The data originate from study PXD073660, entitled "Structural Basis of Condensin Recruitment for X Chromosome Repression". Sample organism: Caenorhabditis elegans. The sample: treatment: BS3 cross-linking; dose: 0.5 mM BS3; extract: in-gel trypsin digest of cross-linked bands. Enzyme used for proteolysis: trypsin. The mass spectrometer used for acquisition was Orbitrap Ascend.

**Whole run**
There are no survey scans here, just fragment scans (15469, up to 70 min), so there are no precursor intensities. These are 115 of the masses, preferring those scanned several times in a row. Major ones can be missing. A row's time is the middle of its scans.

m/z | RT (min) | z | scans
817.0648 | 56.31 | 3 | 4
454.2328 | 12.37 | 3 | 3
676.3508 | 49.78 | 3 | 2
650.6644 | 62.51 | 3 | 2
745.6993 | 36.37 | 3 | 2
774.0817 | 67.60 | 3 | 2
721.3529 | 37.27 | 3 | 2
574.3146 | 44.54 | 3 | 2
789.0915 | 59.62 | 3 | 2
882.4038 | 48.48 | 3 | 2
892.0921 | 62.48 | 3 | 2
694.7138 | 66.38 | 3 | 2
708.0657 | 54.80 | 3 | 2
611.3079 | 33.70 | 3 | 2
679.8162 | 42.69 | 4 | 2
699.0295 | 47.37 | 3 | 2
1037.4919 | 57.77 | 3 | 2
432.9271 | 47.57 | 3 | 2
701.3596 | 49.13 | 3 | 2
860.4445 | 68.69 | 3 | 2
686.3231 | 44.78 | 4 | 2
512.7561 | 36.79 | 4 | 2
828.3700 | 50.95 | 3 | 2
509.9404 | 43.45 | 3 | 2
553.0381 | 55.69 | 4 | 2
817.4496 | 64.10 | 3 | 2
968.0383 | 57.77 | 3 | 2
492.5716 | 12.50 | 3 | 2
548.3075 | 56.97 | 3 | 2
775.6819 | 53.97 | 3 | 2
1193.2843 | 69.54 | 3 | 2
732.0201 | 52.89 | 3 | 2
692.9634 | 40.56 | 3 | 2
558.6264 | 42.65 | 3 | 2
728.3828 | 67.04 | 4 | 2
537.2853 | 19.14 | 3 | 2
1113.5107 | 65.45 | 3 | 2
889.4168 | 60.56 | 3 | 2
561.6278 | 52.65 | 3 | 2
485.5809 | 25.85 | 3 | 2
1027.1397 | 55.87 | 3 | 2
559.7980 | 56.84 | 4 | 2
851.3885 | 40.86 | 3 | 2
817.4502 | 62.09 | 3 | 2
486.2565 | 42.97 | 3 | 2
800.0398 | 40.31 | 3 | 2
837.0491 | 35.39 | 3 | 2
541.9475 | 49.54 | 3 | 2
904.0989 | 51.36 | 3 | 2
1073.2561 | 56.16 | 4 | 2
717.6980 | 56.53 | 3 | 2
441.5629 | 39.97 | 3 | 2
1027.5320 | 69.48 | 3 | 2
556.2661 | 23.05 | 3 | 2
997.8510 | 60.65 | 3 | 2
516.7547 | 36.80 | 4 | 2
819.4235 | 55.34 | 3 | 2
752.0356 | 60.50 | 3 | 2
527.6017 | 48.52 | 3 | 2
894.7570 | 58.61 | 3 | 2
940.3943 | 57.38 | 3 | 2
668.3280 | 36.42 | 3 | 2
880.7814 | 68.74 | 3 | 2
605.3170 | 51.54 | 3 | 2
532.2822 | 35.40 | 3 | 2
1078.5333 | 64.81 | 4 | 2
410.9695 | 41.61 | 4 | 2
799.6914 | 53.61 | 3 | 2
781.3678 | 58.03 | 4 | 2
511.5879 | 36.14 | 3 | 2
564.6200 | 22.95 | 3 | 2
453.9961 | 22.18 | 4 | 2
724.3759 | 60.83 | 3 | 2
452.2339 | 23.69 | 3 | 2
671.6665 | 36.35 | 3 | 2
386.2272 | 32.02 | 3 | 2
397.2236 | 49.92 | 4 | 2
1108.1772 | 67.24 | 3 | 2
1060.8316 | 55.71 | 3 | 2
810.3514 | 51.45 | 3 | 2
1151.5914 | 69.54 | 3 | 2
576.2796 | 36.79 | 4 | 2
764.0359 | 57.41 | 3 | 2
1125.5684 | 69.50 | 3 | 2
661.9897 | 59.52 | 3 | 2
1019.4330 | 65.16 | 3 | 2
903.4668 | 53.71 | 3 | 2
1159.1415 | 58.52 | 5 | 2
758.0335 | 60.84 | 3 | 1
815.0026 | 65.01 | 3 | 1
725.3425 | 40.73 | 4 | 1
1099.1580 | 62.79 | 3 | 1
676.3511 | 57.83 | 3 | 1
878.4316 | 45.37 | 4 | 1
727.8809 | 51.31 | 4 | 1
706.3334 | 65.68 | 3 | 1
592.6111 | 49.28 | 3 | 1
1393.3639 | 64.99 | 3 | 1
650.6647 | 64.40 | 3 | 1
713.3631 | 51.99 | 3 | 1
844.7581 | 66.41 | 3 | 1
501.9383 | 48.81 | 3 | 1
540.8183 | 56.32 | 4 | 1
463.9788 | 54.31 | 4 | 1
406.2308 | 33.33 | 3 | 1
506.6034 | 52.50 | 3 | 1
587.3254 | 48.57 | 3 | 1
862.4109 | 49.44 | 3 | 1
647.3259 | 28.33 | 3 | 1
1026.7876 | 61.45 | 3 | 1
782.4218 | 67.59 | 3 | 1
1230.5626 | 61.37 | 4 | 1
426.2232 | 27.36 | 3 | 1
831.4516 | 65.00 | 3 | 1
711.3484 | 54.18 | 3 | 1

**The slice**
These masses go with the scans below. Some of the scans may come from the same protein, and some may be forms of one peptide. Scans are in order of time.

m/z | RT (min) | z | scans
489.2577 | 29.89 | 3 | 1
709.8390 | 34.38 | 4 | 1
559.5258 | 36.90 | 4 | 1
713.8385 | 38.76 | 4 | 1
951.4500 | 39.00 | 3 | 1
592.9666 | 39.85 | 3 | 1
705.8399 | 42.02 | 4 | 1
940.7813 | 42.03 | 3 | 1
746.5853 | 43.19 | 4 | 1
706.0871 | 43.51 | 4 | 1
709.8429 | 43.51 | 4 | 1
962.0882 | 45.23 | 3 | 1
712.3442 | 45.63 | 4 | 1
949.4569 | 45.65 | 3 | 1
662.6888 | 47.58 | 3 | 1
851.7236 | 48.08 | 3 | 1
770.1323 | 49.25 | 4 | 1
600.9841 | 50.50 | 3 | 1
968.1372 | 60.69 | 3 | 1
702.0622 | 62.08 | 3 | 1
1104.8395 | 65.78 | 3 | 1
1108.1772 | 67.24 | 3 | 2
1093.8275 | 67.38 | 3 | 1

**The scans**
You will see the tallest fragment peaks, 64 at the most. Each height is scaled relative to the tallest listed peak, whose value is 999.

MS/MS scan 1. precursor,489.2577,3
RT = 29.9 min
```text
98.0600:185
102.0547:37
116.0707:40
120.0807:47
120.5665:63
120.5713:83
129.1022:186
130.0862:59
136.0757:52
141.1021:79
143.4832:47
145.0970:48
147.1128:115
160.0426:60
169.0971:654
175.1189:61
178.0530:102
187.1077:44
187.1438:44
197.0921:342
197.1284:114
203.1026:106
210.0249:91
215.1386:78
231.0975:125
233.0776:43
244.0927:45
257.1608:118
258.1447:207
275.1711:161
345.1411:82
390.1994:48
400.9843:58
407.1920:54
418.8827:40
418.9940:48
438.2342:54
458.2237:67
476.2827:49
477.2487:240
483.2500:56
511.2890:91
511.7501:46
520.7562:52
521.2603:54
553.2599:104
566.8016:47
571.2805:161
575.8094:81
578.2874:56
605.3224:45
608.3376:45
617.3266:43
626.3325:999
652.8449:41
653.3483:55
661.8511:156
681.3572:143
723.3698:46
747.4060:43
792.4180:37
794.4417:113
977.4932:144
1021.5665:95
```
Top candidate: unknown

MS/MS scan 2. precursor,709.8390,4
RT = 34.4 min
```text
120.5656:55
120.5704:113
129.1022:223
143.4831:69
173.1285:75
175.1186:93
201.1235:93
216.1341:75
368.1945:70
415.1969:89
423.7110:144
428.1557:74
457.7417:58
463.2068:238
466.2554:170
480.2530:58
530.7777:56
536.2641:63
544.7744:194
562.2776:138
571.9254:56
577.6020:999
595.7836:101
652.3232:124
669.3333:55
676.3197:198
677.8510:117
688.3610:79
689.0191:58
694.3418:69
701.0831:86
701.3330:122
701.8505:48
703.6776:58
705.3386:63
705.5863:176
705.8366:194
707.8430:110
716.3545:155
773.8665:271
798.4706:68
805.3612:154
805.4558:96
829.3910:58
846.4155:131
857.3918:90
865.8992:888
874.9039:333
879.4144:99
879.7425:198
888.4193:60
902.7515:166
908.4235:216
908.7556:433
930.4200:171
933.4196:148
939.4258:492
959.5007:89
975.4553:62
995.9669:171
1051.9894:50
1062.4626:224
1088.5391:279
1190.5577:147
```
Top candidate: ISKQNM(ox)QLEW(ox)DQLKEQENVC(cam)QR
P(correct): 0.90
Protein: Chromosome condensation protein dpy-27 (dpy-27, P48996)
Interpreted peaks:
a_2: 173.1285
y_1: 175.1186
b_2: 201.1235
internal SK: 216.1341
b_7-17^2: 415.1969
b_7^2: 423.7110
y_3: 463.2068
b_8^2: 480.2530
b_9-17^2: 536.2641
b_9^2: 544.7744
y_4: 562.2776
y_9^2: 595.7836
y_10^2: 652.3232
y_5: 676.3197
b_6-17: 701.3330
parent-18^4: 705.3386
parent-17^4: 705.5863
parent-17^4 13C: 705.8366
y_11-17^2: 707.8430
y_11^2: 716.3545
y_12^2: 773.8665
y_6: 805.3612
b_7-17: 829.3910
b_7: 846.4155
y_13-18^2: 865.8992
y_13^2: 874.9039
y_20^3: 879.4144
y_20^3 13C: 879.7425
y_21^3: 908.4235
y_21^3 13C: 908.7556
y_14-18^2: 930.4200
y_7: 933.4196
y_14^2: 939.4258
b_8: 959.5007
y_15^2: 995.9669
y_8: 1062.4626
b_9: 1088.5391
y_9: 1190.5577

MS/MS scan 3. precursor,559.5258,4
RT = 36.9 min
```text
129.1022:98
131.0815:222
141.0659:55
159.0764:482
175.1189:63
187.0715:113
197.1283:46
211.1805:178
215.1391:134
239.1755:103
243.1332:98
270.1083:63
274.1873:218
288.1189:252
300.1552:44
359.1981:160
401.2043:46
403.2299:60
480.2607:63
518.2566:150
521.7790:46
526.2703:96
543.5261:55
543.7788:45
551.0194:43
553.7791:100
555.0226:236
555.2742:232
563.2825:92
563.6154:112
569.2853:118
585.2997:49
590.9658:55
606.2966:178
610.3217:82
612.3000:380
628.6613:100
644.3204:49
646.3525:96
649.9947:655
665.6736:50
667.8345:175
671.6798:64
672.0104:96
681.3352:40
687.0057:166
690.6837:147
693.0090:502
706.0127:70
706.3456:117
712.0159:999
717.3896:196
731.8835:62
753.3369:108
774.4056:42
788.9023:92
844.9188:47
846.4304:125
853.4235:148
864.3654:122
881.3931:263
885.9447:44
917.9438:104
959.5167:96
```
Top candidate: TGELEENKDIM(ox)LEAKDEVR
P(correct): 0.99
Protein: Chromosome condensation protein dpy-27 (dpy-27, P48996)
Interpreted peaks:
a_2: 131.0815
b_2-18: 141.0659
b_2: 159.0764
y_1: 175.1189
internal GE: 187.0715
internal EL-28: 215.1391
internal EL: 243.1332
b_3-18: 270.1083
y_2: 274.1873
b_3: 288.1189
internal GEL: 300.1552
y_6^2: 359.1981
b_4: 401.2043
y_3: 403.2299
y_8^2: 480.2607
y_4: 518.2566
y_9-64^2: 521.7790
y_13^3: 526.2703
parent-64^4: 543.5261
parent-64^4 13C: 543.7788
y_9^2: 553.7791
parent-18^4: 555.0226
parent-17^4: 555.2742
y_14^3: 569.2853
y_10^2: 610.3217
y_15^3: 612.3000
y_5: 646.3525
y_16^3: 649.9947
y_11^2: 667.8345
y_17^3: 693.0090
y_18^3: 712.0159
y_6: 717.3896
y_12^2: 731.8835
y_13^2: 788.9023
y_14-17^2: 844.9188
y_7: 846.4304
y_14^2: 853.4235
y_15-64^2: 885.9447
y_15^2: 917.9438
y_8: 959.5167

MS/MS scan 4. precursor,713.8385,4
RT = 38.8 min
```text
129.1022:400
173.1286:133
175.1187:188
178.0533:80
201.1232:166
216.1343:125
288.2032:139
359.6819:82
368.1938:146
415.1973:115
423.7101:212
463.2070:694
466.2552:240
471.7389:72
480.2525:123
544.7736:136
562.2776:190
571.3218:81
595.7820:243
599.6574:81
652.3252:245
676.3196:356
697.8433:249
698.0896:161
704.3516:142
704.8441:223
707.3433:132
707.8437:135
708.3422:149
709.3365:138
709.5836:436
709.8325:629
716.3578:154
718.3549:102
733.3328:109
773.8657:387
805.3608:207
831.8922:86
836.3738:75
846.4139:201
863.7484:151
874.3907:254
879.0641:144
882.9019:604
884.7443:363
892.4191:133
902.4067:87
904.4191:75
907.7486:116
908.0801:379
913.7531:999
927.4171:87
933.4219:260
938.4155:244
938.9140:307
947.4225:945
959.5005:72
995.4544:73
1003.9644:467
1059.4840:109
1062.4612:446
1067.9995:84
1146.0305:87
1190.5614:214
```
Against scan 2, the neutral mass is about 16.00 Da heavier. Recurring here: that scan's y_6, y_7, y_8, y_9, y_9^2, y_10^2, y_11^2 and y_12^2. Moved by the same mass, divided by the ion's charge: that scan's y_13^2 to 882.9019, y_14^2 to 947.4225, y_15^2 to 1003.9644, y_20^3 to 884.7443, y_21^3 to 913.7531.
Top candidate: ISKQNM(ox)QLEW(diox)DQLKEQENVC(cam)QR
P(correct): 0.90
Protein: Chromosome condensation protein dpy-27 (dpy-27, P48996)
Interpreted peaks:
a_2: 173.1286
y_1: 175.1187
b_2: 201.1232
internal SK: 216.1343
b_6^2: 359.6819
b_7-17^2: 415.1973
b_7^2: 423.7101
y_3: 463.2070
b_8-17^2: 471.7389
b_8^2: 480.2525
b_9^2: 544.7736
y_4: 562.2776
b_5: 571.3218
y_9^2: 595.7820
y_10^2: 652.3252
y_5: 676.3196
y_11-18^2: 707.3433
y_11-17^2: 707.8437
y_11-17^2 13C: 708.3422
parent-18^4: 709.3365
parent-17^4: 709.5836
parent-17^4 13C: 709.8325
y_11^2: 716.3578
b_6: 718.3549
y_12^2: 773.8657
y_6: 805.3608
b_13^2: 831.8922
b_7: 846.4139
y_13-17^2: 874.3907
y_13^2: 882.9019
y_20^3: 884.7443
y_21^3: 913.7531
y_7: 933.4219
y_14-18^2: 938.4155
y_14-17^2: 938.9140
y_14^2: 947.4225
b_8: 959.5005
y_15-17^2: 995.4544
y_15^2: 1003.9644
y_16-17^2: 1059.4840
y_8: 1062.4612
y_16^2: 1067.9995
b_18^2: 1146.0305
y_9: 1190.5614

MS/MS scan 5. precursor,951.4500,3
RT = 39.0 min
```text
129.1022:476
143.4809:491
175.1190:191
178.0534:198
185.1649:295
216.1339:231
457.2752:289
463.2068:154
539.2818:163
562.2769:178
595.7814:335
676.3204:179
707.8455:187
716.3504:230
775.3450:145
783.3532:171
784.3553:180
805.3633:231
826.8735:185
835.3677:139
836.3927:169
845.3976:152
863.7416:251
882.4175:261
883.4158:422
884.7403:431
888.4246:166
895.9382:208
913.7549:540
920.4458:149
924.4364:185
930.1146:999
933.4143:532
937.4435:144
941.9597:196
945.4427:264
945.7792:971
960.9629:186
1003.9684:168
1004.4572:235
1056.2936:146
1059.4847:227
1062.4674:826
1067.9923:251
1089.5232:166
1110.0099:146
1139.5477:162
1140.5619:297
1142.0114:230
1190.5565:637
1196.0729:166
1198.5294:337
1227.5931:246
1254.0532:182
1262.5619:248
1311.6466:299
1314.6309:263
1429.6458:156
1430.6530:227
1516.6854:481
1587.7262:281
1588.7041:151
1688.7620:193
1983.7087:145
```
Same neutral mass as scan 4, at another charge and at about the same time. Shared peaks include scan 4's y_8, y_9, y_9^2, y_11^2, y_15^2, y_16^2, y_20^3 and y_21^3.
Top candidate: ISKQNM(ox)QLEW(diox)DQLKEQENVC(cam)QR
P(correct): 0.85
Protein: Chromosome condensation protein dpy-27 (dpy-27, P48996)
Interpreted peaks:
y_1: 175.1190
b_4: 457.2752
y_3: 463.2068
y_4: 562.2769
y_9^2: 595.7814
y_5: 676.3204
y_11-17^2: 707.8455
y_11^2: 716.3504
b_12^2: 775.3450
y_6: 805.3633
y_20^3: 884.7403
b_14^2: 895.9382
y_21^3: 913.7549
parent-64^3: 930.1146
y_7: 933.4143
parent-18^3: 945.4427
parent-17^3: 945.7792
y_15^2: 1003.9684
y_16-17^2: 1059.4847
y_8: 1062.4674
y_16^2: 1067.9923
y_9: 1190.5565
y_18^2: 1198.5294
y_19-17^2: 1254.0532
y_19^2: 1262.5619

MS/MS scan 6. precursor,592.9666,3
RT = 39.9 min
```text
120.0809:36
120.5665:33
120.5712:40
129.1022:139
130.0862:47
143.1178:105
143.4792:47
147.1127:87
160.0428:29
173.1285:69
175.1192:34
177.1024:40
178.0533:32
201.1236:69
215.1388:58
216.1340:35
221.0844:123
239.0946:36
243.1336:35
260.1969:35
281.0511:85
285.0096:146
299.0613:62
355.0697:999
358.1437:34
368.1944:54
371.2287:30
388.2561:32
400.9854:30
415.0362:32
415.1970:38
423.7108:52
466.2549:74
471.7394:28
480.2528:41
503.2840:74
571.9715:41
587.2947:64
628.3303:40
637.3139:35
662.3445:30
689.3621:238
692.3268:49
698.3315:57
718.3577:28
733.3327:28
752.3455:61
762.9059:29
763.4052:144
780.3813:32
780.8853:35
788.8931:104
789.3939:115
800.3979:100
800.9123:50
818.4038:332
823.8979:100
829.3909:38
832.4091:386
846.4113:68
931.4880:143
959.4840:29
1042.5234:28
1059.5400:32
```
Compared with scan 2, this peptide measures about 1059.45 Da lighter. Shared peaks include that scan's b_2, b_7, b_7^2 and b_8^2.
Top candidate: ISKQNM(ox)QLEWDQLK
P(correct): 0.90
Protein: Chromosome condensation protein dpy-27 (dpy-27, P48996)
Interpreted peaks:
y_1-18: 129.1022
y_1-17: 130.0862
y_1: 147.1127
a_2: 173.1285
b_2: 201.1236
internal LE-28: 215.1388
internal SK: 216.1340
internal LE: 243.1336
y_2: 260.1969
y_3-17: 371.2287
y_3: 388.2561
b_7-17^2: 415.1970
b_7^2: 423.7108
b_8-17^2: 471.7394
b_8^2: 480.2528
y_4: 503.2840
parent-17^3: 587.2947
y_5: 689.3621
b_6: 718.3577
y_12-17^2: 780.3813
y_12-17^2 13C: 780.8853
y_12^2: 788.8931
y_12^2 13C: 789.3939
y_6-18: 800.3979
y_6: 818.4038
y_13-17^2: 823.8979
b_7-17: 829.3909
y_13^2: 832.4091
b_7: 846.4113
y_7: 931.4880
y_8-17: 1042.5234
y_8: 1059.5400

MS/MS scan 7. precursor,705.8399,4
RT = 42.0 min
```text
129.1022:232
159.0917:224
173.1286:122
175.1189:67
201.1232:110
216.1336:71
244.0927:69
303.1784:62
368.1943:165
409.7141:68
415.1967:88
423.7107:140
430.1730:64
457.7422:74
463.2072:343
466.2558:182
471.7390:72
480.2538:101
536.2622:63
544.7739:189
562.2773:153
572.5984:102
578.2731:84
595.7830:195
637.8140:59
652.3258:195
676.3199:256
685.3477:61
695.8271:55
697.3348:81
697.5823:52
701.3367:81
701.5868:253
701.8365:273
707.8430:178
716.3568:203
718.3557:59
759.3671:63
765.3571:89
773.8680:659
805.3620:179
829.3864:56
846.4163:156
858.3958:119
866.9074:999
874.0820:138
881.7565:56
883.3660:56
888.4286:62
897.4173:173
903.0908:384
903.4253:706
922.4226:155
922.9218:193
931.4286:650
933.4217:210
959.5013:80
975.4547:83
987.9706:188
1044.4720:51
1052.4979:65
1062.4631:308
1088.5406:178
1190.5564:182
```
Relative to scan 2, the neutral mass is about 16.00 Da lighter. The peaks in common include that scan's y_6, y_7, y_8, y_9, y_9^2, y_10^2, y_11^2 and y_12^2. Moved by the same mass, divided by the ion's charge: that scan's y_13^2 to 866.9074, y_14^2 to 931.4286, y_15^2 to 987.9706, y_20^3 to 874.0820, y_21^3 to 903.0908.
Top candidate: ISKQNM(ox)QLEWDQLKEQENVC(cam)QR
P(correct): 0.99
Protein: Chromosome condensation protein dpy-27 (dpy-27, P48996)
Interpreted peaks:
imm W: 159.0917
a_2: 173.1286
y_1: 175.1189
b_2: 201.1232
internal SK: 216.1336
internal DQ: 244.0927
y_2: 303.1784
b_7-17^2: 415.1967
b_7^2: 423.7107
internal WDQ: 430.1730
y_3: 463.2072
b_8-17^2: 471.7390
b_8^2: 480.2538
b_9-17^2: 536.2622
b_9^2: 544.7739
y_4: 562.2773
y_13^3: 578.2731
y_9^2: 595.7830
b_10^2: 637.8140
y_10^2: 652.3258
y_5: 676.3199
parent-18^4: 701.3367
parent-17^4: 701.5868
parent-17^4 13C: 701.8365
y_11-17^2: 707.8430
y_11^2: 716.3568
b_6: 718.3557
y_12-17^2: 765.3571
y_12^2: 773.8680
y_6: 805.3620
b_7-17: 829.3864
b_7: 846.4163
y_13-17^2: 858.3958
y_13^2: 866.9074
y_20^3: 874.0820
y_21^3: 903.0908
y_21^3 13C: 903.4253
y_14-18^2: 922.4226
y_14-17^2: 922.9218
y_14^2: 931.4286
y_7: 933.4217
b_8: 959.5013
y_15^2: 987.9706
y_8: 1062.4631
b_9: 1088.5406
y_9: 1190.5564

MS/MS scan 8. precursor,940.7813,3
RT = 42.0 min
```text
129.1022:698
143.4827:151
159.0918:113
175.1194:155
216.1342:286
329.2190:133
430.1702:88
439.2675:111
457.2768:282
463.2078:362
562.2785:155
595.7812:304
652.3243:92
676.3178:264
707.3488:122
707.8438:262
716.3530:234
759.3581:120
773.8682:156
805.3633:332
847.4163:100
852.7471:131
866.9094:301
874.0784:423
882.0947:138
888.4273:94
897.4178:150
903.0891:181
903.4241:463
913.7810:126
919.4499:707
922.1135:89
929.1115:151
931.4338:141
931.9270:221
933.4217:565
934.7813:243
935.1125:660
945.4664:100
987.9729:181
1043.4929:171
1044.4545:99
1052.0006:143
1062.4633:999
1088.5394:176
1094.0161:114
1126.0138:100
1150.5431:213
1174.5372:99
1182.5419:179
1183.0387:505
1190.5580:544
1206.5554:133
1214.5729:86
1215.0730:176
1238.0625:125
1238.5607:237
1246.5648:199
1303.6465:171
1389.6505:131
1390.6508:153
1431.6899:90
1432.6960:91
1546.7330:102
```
Same neutral mass as scan 7, in a different charge state and at about the same time. Shared peaks include that scan's y_10^2, y_11^2, y_12^2, y_13^2, y_14^2, y_15^2, y_20^3 and y_21^3.
Top candidate: ISKQNM(ox)QLEWDQLKEQENVC(cam)QR
P(correct): 0.99
Protein: Chromosome condensation protein dpy-27 (dpy-27, P48996)
Interpreted peaks:
imm W: 159.0918
y_1: 175.1194
internal SK: 216.1342
b_3: 329.2190
internal WDQ: 430.1702
b_4-18: 439.2675
b_4: 457.2768
y_3: 463.2078
y_4: 562.2785
y_9^2: 595.7812
y_10^2: 652.3243
y_5: 676.3178
y_11-18^2: 707.3488
y_11-17^2: 707.8438
y_11^2: 716.3530
b_12^2: 759.3581
y_12^2: 773.8682
y_6: 805.3633
y_13^2: 866.9094
y_20^3: 874.0784
y_21^3: 903.0891
y_21^3 13C: 903.4241
parent-64^3: 919.4499
y_14^2: 931.4338
y_14^2 13C: 931.9270
y_7: 933.4217
parent-18^3: 934.7813
parent-17^3: 935.1125
y_15^2: 987.9729
y_16-17^2: 1043.4929
y_8-18: 1044.4545
y_16^2: 1052.0006
y_8: 1062.4633
b_9: 1088.5394
y_18-64^2: 1150.5431
y_18^2: 1182.5419
y_9: 1190.5580
y_19-64^2: 1214.5729
y_19-64^2 13C: 1215.0730
y_19-17^2: 1238.0625
y_19-17^2 13C: 1238.5607
y_19^2: 1246.5648
y_10: 1303.6465
b_11: 1389.6505
b_11 13C: 1390.6508
y_11: 1431.6899
y_11 13C: 1432.6960
y_12: 1546.7330

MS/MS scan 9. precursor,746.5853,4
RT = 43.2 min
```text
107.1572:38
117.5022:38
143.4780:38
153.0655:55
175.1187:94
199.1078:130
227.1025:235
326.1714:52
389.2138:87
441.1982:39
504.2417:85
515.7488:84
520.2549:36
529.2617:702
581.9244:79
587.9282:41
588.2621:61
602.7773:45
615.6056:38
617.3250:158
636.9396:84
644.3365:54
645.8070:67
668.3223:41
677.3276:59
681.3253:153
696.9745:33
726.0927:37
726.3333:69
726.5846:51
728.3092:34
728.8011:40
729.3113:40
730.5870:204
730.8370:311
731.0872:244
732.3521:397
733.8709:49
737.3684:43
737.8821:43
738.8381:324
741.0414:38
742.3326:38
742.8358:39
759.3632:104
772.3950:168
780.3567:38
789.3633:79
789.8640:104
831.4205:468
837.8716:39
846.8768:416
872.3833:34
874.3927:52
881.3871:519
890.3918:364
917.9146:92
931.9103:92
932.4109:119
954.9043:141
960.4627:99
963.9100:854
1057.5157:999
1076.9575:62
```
Top candidate: RALTSDDDRPYADTDSM(ox)PEVDLDVDR
P(correct): 0.99
Protein: Chromosome condensation protein dpy-27 (dpy-27, P48996)
Interpreted peaks:
y_1: 175.1187
internal PE-28: 199.1078
internal PE: 227.1025
internal PEV: 326.1714
y_3: 389.2138
internal PEVD: 441.1982
y_4: 504.2417
b_9^2: 515.7488
y_9-18^2: 520.2549
y_9^2: 529.2617
y_10^2: 602.7773
y_5: 617.3250
b_6: 644.3365
b_11^2: 645.8070
b_12^2: 681.3253
parent-64^4: 730.5870
parent-64^4 13C: 730.8370
parent-64^4 13C2: 731.0872
y_6: 732.3521
b_13^2: 738.8381
y_19^3: 742.3326
b_7: 759.3632
b_14-18^2: 780.3567
b_14^2: 789.3633
b_14^2 13C: 789.8640
y_7: 831.4205
b_15-18^2: 837.8716
b_15^2: 846.8768
b_8: 874.3927
b_16-18^2: 881.3871
b_16^2: 890.3918
b_17-18^2: 954.9043
y_8: 960.4627
b_17^2: 963.9100
y_9: 1057.5157
b_19^2: 1076.9575

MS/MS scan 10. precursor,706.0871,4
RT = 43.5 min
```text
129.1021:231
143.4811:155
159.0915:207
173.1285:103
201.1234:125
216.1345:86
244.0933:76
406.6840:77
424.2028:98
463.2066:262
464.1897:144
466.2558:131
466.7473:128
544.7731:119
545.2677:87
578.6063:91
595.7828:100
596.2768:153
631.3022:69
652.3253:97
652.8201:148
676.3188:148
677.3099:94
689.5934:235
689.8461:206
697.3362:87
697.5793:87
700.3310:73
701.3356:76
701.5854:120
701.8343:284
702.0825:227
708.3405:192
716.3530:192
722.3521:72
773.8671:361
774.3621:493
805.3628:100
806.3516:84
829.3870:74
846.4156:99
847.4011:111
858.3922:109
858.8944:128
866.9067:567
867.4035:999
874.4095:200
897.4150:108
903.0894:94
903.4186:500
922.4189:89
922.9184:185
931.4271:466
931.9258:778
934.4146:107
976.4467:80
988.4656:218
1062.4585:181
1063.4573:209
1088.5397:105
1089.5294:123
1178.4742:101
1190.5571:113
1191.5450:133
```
Top candidate: ISKQN(deam)M(ox)QLEWDQLKEQENVC(cam)QR
P(correct): 0.40
Alternative assignments: ISKQNM(ox)Q(deam)LEWDQLKEQENVC(cam)QR, probability 0.25; ISKQ(deam)NM(ox)QLEWDQLKEQENVC(cam)QR, probability 0.20
Protein: Chromosome condensation protein dpy-27 (dpy-27, P48996)
Interpreted peaks for the leading candidate:
imm W: 159.0915
a_2: 173.1285
b_2: 201.1234
internal SK: 216.1345
internal QN(deam): 244.0933
b_7^2: 424.2028
y_3: 463.2066
b_9^2: 545.2677
y_9^2: 595.7828
y_10^2: 652.3253
y_5: 676.3188
b_6-18: 701.3356
parent-18^4: 701.5854
parent-17^4: 701.8343
parent-17^4 13C: 702.0825
y_11^2: 716.3530
y_12^2: 773.8671
y_12^2 13C: 774.3621
y_6: 805.3628
b_7-18: 829.3870
b_7: 847.4011
y_13-17^2: 858.3922
y_13-17^2 13C: 858.8944
y_13^2: 866.9067
y_13^2 13C: 867.4035
y_20^3: 874.4095
y_21^3: 903.4186
y_14-18^2: 922.4189
y_14-17^2: 922.9184
y_14^2: 931.4271
y_14^2 13C: 931.9258
y_8: 1062.4585
y_8 13C: 1063.4573
b_9: 1089.5294
y_9: 1190.5571

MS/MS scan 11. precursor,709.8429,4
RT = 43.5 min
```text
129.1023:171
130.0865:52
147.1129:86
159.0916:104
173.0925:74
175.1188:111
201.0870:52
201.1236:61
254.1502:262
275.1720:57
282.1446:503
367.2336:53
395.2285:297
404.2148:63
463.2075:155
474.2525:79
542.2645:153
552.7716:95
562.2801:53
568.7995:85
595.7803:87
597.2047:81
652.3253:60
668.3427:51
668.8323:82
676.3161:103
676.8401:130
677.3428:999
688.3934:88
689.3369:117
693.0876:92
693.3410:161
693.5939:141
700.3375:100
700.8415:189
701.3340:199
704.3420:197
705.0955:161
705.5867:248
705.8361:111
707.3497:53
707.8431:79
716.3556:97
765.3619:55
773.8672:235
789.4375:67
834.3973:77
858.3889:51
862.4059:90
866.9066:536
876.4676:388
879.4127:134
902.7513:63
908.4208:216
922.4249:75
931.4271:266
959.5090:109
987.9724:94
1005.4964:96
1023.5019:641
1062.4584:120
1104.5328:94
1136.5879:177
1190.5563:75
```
Compared with scan 4, the neutral mass is about 15.98 Da lighter. The peaks in common include scan 4's y_4, y_5, y_8, y_9, y_9^2, y_10^2, y_11^2 and y_12^2. Moved by the same mass, divided by the ion's charge: that scan's y_20^3 to 879.4127, y_21^3 to 908.4208.
Top candidate: ISKQNM(diox)QLEWDQLKEQENVC(cam)QR
P(correct): 0.85
Protein: Chromosome condensation protein dpy-27 (dpy-27, P48996)
Interpreted peaks:
imm W: 159.0916
y_1: 175.1188
b_2: 201.1236
y_3: 463.2075
b_9^2: 552.7716
y_4: 562.2801
y_9^2: 595.7803
y_10^2: 652.3253
y_5: 676.3161
parent-17^4: 705.5867
parent-17^4 13C: 705.8361
y_11-18^2: 707.3497
y_11-17^2: 707.8431
y_11^2: 716.3556
y_12-17^2: 765.3619
y_12^2: 773.8672
y_13-17^2: 858.3889
b_7: 862.4059
y_13^2: 866.9066
y_20^3: 879.4127
y_21^3: 908.4208
y_14-18^2: 922.4249
y_14^2: 931.4271
y_15^2: 987.9724
y_8: 1062.4584
b_9: 1104.5328
y_9: 1190.5563

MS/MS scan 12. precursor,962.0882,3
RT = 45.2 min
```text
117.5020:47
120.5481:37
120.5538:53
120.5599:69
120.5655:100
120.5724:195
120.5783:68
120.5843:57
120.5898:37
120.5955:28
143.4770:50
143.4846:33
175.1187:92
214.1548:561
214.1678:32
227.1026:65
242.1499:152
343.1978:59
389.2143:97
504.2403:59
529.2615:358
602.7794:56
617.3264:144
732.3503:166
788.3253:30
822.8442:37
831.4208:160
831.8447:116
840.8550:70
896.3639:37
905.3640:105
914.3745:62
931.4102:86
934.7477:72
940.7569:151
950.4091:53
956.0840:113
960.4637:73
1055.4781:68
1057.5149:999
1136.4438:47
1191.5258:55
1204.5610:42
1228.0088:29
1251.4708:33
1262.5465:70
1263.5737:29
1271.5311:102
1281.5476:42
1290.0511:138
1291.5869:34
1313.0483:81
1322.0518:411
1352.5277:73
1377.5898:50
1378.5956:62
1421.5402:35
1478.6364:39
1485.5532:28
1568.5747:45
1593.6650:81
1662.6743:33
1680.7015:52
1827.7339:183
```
Against scan 9, this peptide measures about 99.07 Da lighter. The peaks in common include scan 9's y_4, y_5, y_6, y_7, y_8, y_9, y_9^2 and y_10^2. Moved by the same mass, divided by the ion's charge: that scan's b_16^2 to 840.8550 (b_15^2 here), b_17^2 to 914.3745 (b_16^2 here).
Top candidate: (cam)-ALTSDDDRPYADTDSM(ox)PEVDLDVDR
P(correct): 0.65
Protein: Chromosome condensation protein dpy-27 (dpy-27, P48996), if the peptide is right
Interpreted peaks:
y_1: 175.1187
a_2: 214.1548
internal PE: 227.1026
b_2: 242.1499
b_3: 343.1978
y_3: 389.2143
y_4: 504.2403
y_9^2: 529.2615
y_10^2: 602.7794
y_5: 617.3264
y_6: 732.3503
b_14-18^2: 788.3253
y_7: 831.4208
b_15-18^2: 831.8447
b_15^2: 840.8550
b_16-18^2: 905.3640
b_16^2: 914.3745
b_8: 931.4102
parent-64^3: 940.7569
parent-18^3: 956.0840
y_8: 960.4637
y_18^2: 1055.4781
y_9: 1057.5149
b_10: 1191.5258
y_10: 1204.5610
y_21^2: 1228.0088
y_22^2: 1271.5311
y_23-64^2: 1290.0511
y_11: 1291.5869
y_23-18^2: 1313.0483
y_23^2: 1322.0518
b_12: 1377.5898
y_24^2: 1378.5956
b_13: 1478.6364
b_14: 1593.6650
b_15-18: 1662.6743
b_15: 1680.7015
b_16: 1827.7339

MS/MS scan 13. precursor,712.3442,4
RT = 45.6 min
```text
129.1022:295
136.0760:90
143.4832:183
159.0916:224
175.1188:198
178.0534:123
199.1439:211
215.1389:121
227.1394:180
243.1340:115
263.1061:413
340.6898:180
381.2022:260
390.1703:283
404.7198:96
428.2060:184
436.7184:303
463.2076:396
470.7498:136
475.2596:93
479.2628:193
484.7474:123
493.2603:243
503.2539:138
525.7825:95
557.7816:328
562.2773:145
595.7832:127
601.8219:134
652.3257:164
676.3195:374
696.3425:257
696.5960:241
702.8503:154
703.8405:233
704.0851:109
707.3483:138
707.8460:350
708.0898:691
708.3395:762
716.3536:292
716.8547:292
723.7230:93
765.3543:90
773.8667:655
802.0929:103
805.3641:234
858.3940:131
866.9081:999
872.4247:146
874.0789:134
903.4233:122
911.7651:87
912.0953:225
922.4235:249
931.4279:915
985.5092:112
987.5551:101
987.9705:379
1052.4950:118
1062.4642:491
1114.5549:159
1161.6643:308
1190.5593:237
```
Top candidate: (+26)-ISKQNM(ox)QLEWDQLKEQENVC(cam)QR
P(correct): 0.25
Protein: Chromosome condensation protein dpy-27 (dpy-27, P48996), if the peptide is right
Interpreted peaks:
imm W: 159.0916
y_1: 175.1188
a_2: 199.1439
internal LE-28: 215.1389
b_2: 227.1394
internal LE: 243.1340
b_7-17^2: 428.2060
b_7^2: 436.7184
y_3: 463.2076
b_8-17^2: 484.7474
b_8^2: 493.2603
b_9^2: 557.7816
y_4: 562.2773
y_9^2: 595.7832
y_10^2: 652.3257
y_5: 676.3195
parent-64^4: 696.3425
parent-64^4 13C: 696.5960
y_11-18^2: 707.3483
parent-18^4: 707.8460
parent-17^4: 708.0898
b_11^2: 708.3395
y_11^2: 716.3536
y_11^2 13C: 716.8547
y_12-17^2: 765.3543
y_12^2: 773.8667
y_6: 805.3641
y_13-17^2: 858.3940
y_13^2: 866.9081
b_7: 872.4247
y_20^3: 874.0789
y_14-18^2: 922.4235
y_14^2: 931.4279
b_8: 985.5092
y_15^2: 987.9705
y_8: 1062.4642
b_9: 1114.5549
y_9: 1190.5593

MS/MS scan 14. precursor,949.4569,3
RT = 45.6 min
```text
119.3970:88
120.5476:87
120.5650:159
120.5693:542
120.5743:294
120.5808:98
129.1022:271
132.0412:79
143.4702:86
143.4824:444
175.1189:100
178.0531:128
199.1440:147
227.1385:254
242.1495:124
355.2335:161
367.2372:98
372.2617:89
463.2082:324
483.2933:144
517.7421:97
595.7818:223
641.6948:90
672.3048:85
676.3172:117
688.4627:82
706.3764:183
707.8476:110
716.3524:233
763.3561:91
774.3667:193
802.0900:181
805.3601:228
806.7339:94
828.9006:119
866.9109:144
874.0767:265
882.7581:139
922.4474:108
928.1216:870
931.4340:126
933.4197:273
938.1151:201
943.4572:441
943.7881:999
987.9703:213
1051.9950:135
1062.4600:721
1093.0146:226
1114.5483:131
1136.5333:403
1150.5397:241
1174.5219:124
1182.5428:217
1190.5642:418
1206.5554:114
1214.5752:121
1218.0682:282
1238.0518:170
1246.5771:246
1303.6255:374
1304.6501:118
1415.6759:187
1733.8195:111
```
Relative to scan 2, the neutral mass is about 10.02 Da heavier. The peaks in common include scan 2's y_3, y_5, y_6, y_7, y_8, y_9, y_9^2 and y_11^2.
Top candidate: (+26)-ISKQNM(ox)QLEWDQLKEQENVC(cam)QR
P(correct): 0.75
Protein: Chromosome condensation protein dpy-27 (dpy-27, P48996), if the peptide is right
Interpreted peaks:
y_1: 175.1189
a_2: 199.1440
b_2: 227.1385
b_4^2: 242.1495
b_3: 355.2335
y_3: 463.2082
b_4: 483.2933
y_9^2: 595.7818
y_5: 676.3172
y_11-17^2: 707.8476
y_11^2: 716.3524
b_12-18^2: 763.3561
y_6: 805.3601
b_13^2: 828.9006
y_13^2: 866.9109
y_20^3: 874.0767
parent-64^3: 928.1216
y_14^2: 931.4340
y_7: 933.4197
parent-18^3: 943.4572
parent-17^3: 943.7881
y_15^2: 987.9703
y_16^2: 1051.9950
y_8: 1062.4600
b_9: 1114.5483
y_18-64^2: 1150.5397
y_18^2: 1182.5428
y_9: 1190.5642
y_19-64^2: 1214.5752
y_19-17^2: 1238.0518
y_19^2: 1246.5771
y_10: 1303.6255
b_11: 1415.6759

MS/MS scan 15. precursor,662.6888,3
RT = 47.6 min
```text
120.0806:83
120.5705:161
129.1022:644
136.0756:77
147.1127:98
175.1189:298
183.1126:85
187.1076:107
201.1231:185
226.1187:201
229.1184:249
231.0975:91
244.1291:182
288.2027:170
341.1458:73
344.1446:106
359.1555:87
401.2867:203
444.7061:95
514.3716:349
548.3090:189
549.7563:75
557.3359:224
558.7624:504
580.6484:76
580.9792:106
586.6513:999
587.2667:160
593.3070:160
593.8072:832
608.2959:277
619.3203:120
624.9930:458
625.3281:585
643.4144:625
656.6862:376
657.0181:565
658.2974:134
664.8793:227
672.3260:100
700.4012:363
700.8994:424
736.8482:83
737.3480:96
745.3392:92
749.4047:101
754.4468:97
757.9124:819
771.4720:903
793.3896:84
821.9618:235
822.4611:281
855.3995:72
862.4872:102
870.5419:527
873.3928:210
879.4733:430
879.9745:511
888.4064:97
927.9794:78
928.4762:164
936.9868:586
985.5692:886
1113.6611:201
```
Top candidate: IDDKDASQKDVQELLLR
P(correct): 0.99
Protein: Chromosome condensation protein dpy-27 (dpy-27, P48996)
Interpreted peaks:
y_1: 175.1189
a_2: 201.1231
b_2: 229.1184
internal DK: 244.1291
y_2: 288.2027
b_3: 344.1446
internal DDK: 359.1555
y_3: 401.2867
y_4: 514.3716
y_14^3: 548.3090
b_10-18^2: 549.7563
y_9^2: 557.3359
b_10^2: 558.7624
y_15^3: 586.6513
b_5: 587.2667
b_11^2: 608.2959
y_16^3: 624.9930
y_16^3 13C: 625.3281
y_5: 643.4144
parent-18^3: 656.6862
parent-17^3: 657.0181
y_11^2: 664.8793
b_12^2: 672.3260
y_12^2: 700.4012
y_12^2 13C: 700.8994
b_13^2: 736.8482
b_13^2 13C: 737.3480
b_7: 745.3392
y_13-17^2: 749.4047
y_6-17: 754.4468
y_13^2: 757.9124
y_6: 771.4720
b_14^2: 793.3896
y_14^2: 821.9618
y_14^2 13C: 822.4611
y_7: 870.5419
b_8: 873.3928
y_15^2: 879.4733
y_15^2 13C: 879.9745
y_16-18^2: 927.9794
y_16-17^2: 928.4762
y_16^2: 936.9868
y_8: 985.5692
y_9: 1113.6611

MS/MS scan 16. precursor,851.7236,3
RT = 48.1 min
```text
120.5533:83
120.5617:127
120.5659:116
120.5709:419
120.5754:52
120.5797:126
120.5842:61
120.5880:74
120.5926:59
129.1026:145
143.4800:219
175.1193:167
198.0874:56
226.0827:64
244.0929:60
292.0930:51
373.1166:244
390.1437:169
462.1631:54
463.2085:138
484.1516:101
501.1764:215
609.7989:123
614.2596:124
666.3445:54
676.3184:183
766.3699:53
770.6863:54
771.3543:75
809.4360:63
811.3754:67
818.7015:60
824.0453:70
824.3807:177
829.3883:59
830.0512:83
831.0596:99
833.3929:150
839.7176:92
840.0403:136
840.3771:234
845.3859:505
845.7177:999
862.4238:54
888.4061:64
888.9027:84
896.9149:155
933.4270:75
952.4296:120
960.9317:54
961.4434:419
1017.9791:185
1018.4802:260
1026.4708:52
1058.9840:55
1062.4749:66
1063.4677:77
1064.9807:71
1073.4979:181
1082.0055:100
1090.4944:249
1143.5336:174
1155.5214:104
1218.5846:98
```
Top candidate: unidentified

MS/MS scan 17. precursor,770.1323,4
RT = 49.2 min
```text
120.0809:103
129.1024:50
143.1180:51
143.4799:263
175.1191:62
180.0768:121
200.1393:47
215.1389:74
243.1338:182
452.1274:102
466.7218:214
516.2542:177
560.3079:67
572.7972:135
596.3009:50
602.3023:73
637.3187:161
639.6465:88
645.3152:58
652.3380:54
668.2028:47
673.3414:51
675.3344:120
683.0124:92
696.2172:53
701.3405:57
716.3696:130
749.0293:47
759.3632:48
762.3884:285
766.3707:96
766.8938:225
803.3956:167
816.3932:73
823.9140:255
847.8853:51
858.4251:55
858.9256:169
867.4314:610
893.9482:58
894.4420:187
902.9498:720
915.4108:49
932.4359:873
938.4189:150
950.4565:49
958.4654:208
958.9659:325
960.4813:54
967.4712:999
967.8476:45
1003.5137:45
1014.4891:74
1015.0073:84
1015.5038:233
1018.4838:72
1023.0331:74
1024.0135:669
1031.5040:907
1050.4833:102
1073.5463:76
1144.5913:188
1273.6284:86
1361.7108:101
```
Top candidate: not identified

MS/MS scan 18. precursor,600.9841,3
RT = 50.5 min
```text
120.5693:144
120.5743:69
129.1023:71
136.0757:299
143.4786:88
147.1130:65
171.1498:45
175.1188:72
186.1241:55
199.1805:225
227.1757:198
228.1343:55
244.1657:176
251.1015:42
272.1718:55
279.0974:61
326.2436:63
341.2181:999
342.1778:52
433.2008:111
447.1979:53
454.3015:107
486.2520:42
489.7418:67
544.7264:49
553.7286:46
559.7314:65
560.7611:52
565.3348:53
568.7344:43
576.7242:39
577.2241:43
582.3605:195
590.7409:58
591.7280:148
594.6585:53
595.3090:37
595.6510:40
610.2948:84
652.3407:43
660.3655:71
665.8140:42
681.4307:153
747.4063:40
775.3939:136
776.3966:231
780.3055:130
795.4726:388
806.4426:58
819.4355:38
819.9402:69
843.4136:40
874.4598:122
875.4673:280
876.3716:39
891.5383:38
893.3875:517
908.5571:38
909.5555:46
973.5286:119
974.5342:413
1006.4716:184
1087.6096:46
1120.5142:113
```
Top candidate: YDEKEDLLNVQIPPK
P(correct): 0.99
Protein: Chromosome condensation protein dpy-27 (dpy-27, P48996)
Interpreted peaks:
y_1-18: 129.1023
imm Y: 136.0757
y_1: 147.1130
internal LL-28: 199.1805
internal LL: 227.1757
internal LN: 228.1343
y_2: 244.1657
a_2: 251.1015
b_2: 279.0974
y_3: 341.2181
internal NVQ: 342.1778
b_7^2: 447.1979
y_4: 454.3015
internal KEDL: 486.2520
b_9^2: 560.7611
y_5-17: 565.3348
y_5: 582.3605
parent-17^3: 595.3090
b_10^2: 610.2948
b_11-17^2: 665.8140
y_6: 681.4307
b_6: 780.3055
y_7: 795.4726
y_14^2: 819.4355
y_14^2 13C: 819.9402
b_7: 893.3875
y_8: 908.5571
b_8: 1006.4716
b_9: 1120.5142

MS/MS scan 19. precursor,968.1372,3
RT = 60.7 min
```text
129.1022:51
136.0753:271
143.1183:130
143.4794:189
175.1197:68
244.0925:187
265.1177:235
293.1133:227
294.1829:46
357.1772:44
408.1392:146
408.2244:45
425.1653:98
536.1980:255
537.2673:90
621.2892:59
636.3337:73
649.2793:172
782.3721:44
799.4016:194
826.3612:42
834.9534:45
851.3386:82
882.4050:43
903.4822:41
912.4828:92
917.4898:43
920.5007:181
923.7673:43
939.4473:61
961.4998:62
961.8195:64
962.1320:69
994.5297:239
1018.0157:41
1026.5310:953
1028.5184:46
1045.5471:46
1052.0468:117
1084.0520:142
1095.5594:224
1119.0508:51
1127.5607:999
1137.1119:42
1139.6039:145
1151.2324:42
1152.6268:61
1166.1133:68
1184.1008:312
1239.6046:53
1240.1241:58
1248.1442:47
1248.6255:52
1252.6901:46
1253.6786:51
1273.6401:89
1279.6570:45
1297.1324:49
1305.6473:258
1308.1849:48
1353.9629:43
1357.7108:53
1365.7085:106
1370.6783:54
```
Top candidate: YEDQISDPDGNRM(ox)IILNIYVENFK
P(correct): 0.99
Protein: Chromosome condensation protein dpy-27 (dpy-27, P48996)
Interpreted peaks:
y_1-18: 129.1022
imm Y: 136.0753
internal DQ: 244.0925
a_2: 265.1177
b_2: 293.1133
y_2: 294.1829
internal DQI: 357.1772
b_3: 408.1392
y_3: 408.2244
b_4: 536.1980
y_4: 537.2673
a_5: 621.2892
y_5: 636.3337
b_5: 649.2793
y_6-17: 782.3721
y_6: 799.4016
y_13^2: 834.9534
b_7: 851.3386
b_15^2: 882.4050
y_7: 912.4828
y_15^2: 920.5007
parent-18^3: 962.1320
y_17-17^2: 1018.0157
y_8: 1026.5310
y_18-64^2: 1052.0468
y_18^2: 1084.0520
y_19-64^2: 1095.5594
y_19-17^2: 1119.0508
y_19^2: 1127.5607
y_9: 1139.6039
y_20^2: 1184.1008
y_21-17^2: 1239.6046
y_21^2: 1248.1442
y_10: 1252.6901
y_22-64^2: 1273.6401
y_22-17^2: 1297.1324
y_22^2: 1305.6473

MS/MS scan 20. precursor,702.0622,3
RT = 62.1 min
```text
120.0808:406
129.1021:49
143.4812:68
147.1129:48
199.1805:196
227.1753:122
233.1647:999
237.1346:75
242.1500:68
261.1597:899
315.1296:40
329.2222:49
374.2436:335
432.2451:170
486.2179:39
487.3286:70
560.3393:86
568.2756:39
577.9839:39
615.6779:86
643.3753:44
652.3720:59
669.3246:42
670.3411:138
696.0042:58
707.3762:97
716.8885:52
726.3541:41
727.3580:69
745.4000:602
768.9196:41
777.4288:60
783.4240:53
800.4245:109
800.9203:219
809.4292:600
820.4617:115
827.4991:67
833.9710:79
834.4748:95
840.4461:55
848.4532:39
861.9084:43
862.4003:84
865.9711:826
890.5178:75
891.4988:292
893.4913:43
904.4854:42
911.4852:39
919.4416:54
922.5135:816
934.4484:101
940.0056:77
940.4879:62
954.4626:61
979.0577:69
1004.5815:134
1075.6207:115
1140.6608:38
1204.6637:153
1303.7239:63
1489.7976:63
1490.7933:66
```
Top candidate: FLILQGEVEAIALM(ox)KPTSK
P(correct): 0.99
Protein: Chromosome condensation protein dpy-27 (dpy-27, P48996)
Interpreted peaks:
imm F: 120.0808
y_1-18: 129.1021
y_1: 147.1129
internal LI-28: 199.1805
internal LI: 227.1753
a_2: 233.1647
internal LQ: 242.1500
b_2: 261.1597
internal QGE: 315.1296
b_3: 374.2436
y_4: 432.2451
b_4: 487.3286
y_5: 560.3393
y_6-64: 643.3753
y_12^2: 652.3720
y_6: 707.3762
y_13^2: 716.8885
y_14^2: 745.4000
y_15-64^2: 777.4288
y_15-18^2: 800.4245
y_15-17^2: 800.9203
y_15^2: 809.4292
y_7: 820.4617
y_8-64: 827.4991
y_16-64^2: 833.9710
y_16-64^2 13C: 834.4748
y_16^2: 865.9711
y_17-64^2: 890.5178
y_8: 891.4988
y_17^2: 922.5135
y_18^2: 979.0577
y_9: 1004.5815
y_10: 1075.6207
y_11-64: 1140.6608
y_11: 1204.6637
y_12: 1303.7239
y_14: 1489.7976
y_14 13C: 1490.7933

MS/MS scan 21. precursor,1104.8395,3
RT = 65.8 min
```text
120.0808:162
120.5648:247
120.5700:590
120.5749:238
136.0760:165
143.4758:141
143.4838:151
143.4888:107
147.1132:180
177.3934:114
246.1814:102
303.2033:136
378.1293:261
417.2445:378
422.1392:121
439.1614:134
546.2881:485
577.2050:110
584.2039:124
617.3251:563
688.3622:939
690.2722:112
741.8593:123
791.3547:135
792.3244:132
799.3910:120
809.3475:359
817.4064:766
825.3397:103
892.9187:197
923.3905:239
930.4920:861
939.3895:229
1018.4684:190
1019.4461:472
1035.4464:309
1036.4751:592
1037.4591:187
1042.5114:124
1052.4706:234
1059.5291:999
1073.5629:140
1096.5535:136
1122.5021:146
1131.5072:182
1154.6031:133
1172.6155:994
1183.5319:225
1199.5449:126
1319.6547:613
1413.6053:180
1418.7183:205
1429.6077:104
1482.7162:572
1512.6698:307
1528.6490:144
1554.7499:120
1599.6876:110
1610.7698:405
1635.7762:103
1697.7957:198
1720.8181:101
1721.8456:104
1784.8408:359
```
Top candidate: QYM(diox)EQLNIFDDVSSGAYM(ox)LELEAAENGVK
P(correct): 0.85
Protein: Chromosome condensation protein dpy-27 (dpy-27, P48996)
Interpreted peaks:
imm F: 120.0808
imm Y: 136.0760
y_1: 147.1132
y_2: 246.1814
y_3: 303.2033
internal FDD: 378.1293
y_4: 417.2445
internal GAYM(ox): 439.1614
y_5: 546.2881
b_4: 584.2039
y_6: 617.3251
y_7: 688.3622
y_13^2: 741.8593
y_8-18: 799.3910
y_8: 817.4064
b_6: 825.3397
y_17^2: 892.9187
y_9: 930.4920
b_7: 939.3895
b_8-17: 1035.4464
y_10-17: 1042.5114
b_8: 1052.4706
y_10: 1059.5291
y_21-17^2: 1122.5021
y_11-18: 1154.6031
y_11: 1172.6155
b_9: 1199.5449
y_12: 1319.6547
y_13-64: 1418.7183
b_11: 1429.6077
y_13: 1482.7162
b_12: 1528.6490
y_15: 1610.7698
y_16: 1697.7957
y_17: 1784.8408

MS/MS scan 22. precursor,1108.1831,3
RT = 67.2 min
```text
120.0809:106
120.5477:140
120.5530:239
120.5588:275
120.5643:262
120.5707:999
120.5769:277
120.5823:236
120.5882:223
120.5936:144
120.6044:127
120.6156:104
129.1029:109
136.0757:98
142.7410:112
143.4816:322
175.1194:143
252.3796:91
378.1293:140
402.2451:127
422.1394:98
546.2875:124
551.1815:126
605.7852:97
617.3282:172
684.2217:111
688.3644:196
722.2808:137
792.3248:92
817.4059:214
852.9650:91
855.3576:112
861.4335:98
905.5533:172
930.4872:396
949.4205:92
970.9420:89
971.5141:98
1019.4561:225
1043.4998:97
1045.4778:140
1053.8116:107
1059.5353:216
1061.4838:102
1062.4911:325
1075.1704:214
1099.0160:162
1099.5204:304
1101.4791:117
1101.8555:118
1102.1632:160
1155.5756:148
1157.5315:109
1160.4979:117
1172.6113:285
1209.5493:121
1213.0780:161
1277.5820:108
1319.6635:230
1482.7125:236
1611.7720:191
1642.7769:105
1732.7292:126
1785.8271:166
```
Top candidate: (ac)-QYMEQLNIFDDVSSGAYM(ox)LELEAAENGVK
P(correct): 0.35
Protein: Chromosome condensation protein dpy-27 (dpy-27, P48996), if the peptide is right
Interpreted peaks:
imm F: 120.0809
y_1-18: 129.1029
imm Y: 136.0757
internal FDD: 378.1293
y_5: 546.2875
y_6: 617.3282
y_7: 688.3644
b_5: 722.2808
y_8: 817.4059
y_9: 930.4872
b_7: 949.4205
b_8-17: 1045.4778
y_10: 1059.5353
b_8: 1062.4911
parent-18^3: 1102.1632
y_11-17: 1155.5756
y_11: 1172.6113
b_9: 1209.5493
y_12: 1319.6635
y_13: 1482.7125

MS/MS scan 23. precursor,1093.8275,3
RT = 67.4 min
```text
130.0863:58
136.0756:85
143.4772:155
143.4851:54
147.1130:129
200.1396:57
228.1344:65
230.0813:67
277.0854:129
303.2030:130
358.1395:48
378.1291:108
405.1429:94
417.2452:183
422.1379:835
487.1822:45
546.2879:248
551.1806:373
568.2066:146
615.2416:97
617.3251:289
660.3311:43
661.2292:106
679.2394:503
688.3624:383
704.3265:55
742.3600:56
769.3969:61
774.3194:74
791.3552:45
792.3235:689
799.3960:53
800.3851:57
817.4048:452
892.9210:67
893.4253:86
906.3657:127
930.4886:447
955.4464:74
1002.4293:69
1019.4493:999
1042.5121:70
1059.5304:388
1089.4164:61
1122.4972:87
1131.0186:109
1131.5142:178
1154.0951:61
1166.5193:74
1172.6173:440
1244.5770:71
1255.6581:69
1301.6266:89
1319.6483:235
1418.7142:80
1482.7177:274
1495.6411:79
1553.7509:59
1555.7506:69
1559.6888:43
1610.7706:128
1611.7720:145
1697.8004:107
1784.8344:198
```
Relative to scan 21, the neutral mass is about 33.04 Da lighter. Recurring here: scan 21's y_10, y_11, y_12, y_13, y_15, y_16, y_17 and y_17^2. Shifted by that mass: that scan's b_4 to 551.1806, b_7 to 906.3657, b_8 to 1019.4493, b_9 to 1166.5193, b_12 to 1495.6411.
Top candidate: (pyro)-QYM(ox)EQLNIFDDVSSGAYM(ox)LELEAAENGVK
P(correct): 0.99
Protein: Chromosome condensation protein dpy-27 (dpy-27, P48996)
Interpreted peaks:
y_1-17: 130.0863
imm Y: 136.0756
y_1: 147.1130
internal LN-28: 200.1396
internal LN: 228.1344
internal M(ox)E: 277.0854
y_3: 303.2030
b_3-64: 358.1395
internal FDD: 378.1291
internal M(ox)EQ: 405.1429
y_4: 417.2452
b_3: 422.1379
b_4-64: 487.1822
y_5: 546.2879
b_4: 551.1806
internal YM(ox)EQ: 568.2066
b_5-64: 615.2416
y_6: 617.3251
y_12^2: 660.3311
b_5-18: 661.2292
b_5: 679.2394
y_7: 688.3624
b_6-18: 774.3194
b_6: 792.3235
y_8-18: 799.3960
y_8-17: 800.3851
y_8: 817.4048
y_17^2: 892.9210
y_17^2 13C: 893.4253
b_7: 906.3657
y_9: 930.4886
b_8-64: 955.4464
b_8-17: 1002.4293
b_8: 1019.4493
y_10-17: 1042.5121
y_10: 1059.5304
y_21-17^2: 1122.4972
y_21^2: 1131.0186
y_21^2 13C: 1131.5142
b_9: 1166.5193
y_11: 1172.6173
y_23^2: 1244.5770
y_12-64: 1255.6581
y_12: 1319.6483
y_13-64: 1418.7142
y_13: 1482.7177
b_12: 1495.6411
y_14: 1553.7509
y_15: 1610.7706
y_15 13C: 1611.7720
y_16: 1697.8004
y_17: 1784.8344

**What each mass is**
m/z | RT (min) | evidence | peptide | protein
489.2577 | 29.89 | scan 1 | unlabelled | -
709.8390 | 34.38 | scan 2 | ISKQNM(ox)QLEW(ox)DQLKEQENVC(cam)QR | dpy-27
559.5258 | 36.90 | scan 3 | TGELEENKDIM(ox)LEAKDEVR | dpy-27
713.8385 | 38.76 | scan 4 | ISKQNM(ox)QLEW(diox)DQLKEQENVC(cam)QR | dpy-27
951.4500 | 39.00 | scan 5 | ISKQNM(ox)QLEW(diox)DQLKEQENVC(cam)QR | dpy-27
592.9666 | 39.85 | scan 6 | ISKQNM(ox)QLEWDQLK | dpy-27
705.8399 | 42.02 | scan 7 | ISKQNM(ox)QLEWDQLKEQENVC(cam)QR | dpy-27
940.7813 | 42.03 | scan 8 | ISKQNM(ox)QLEWDQLKEQENVC(cam)QR | dpy-27
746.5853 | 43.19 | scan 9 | RALTSDDDRPYADTDSM(ox)PEVDLDVDR | dpy-27
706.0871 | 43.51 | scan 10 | ISKQN(deam)M(ox)QLEWDQLKEQENVC(cam)QR (site uncertain) | dpy-27
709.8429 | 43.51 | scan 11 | ISKQNM(diox)QLEWDQLKEQENVC(cam)QR | dpy-27
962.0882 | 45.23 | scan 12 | (cam)-ALTSDDDRPYADTDSM(ox)PEVDLDVDR (uncertain) | dpy-27, if the peptide is right
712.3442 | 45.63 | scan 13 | (+26)-ISKQNM(ox)QLEWDQLKEQENVC(cam)QR (only a guess) | dpy-27, if the peptide is right
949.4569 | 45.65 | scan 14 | (+26)-ISKQNM(ox)QLEWDQLKEQENVC(cam)QR (uncertain) | dpy-27, if the peptide is right
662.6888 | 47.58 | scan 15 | IDDKDASQKDVQELLLR | dpy-27
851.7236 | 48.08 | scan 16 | unlabelled | -
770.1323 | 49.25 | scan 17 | unlabelled | -
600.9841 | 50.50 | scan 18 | YDEKEDLLNVQIPPK | dpy-27
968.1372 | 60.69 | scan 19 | YEDQISDPDGNRM(ox)IILNIYVENFK | dpy-27
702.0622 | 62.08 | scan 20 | FLILQGEVEAIALM(ox)KPTSK | dpy-27
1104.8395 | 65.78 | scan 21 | QYM(diox)EQLNIFDDVSSGAYM(ox)LELEAAENGVK | dpy-27
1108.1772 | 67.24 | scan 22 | (ac)-QYMEQLNIFDDVSSGAYM(ox)LELEAAENGVK (only a guess) | dpy-27, if the peptide is right
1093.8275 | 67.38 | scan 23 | (pyro)-QYM(ox)EQLNIFDDVSSGAYM(ox)LELEAAENGVK | dpy-27

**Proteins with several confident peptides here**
- Scans 2, 3, 4, 5, 6, 7, 8, 9, 10, 11, 15, 18, 19, 20, 21 and 23: 9 peptides of Chromosome condensation protein dpy-27 (dpy-27, P48996). These scans cover residues 7-32, 35-102, 208-224, 234-252, 354-372 and 446-467 of its 1469 residues. Scans 12, 13, 14 and 22 may belong here too.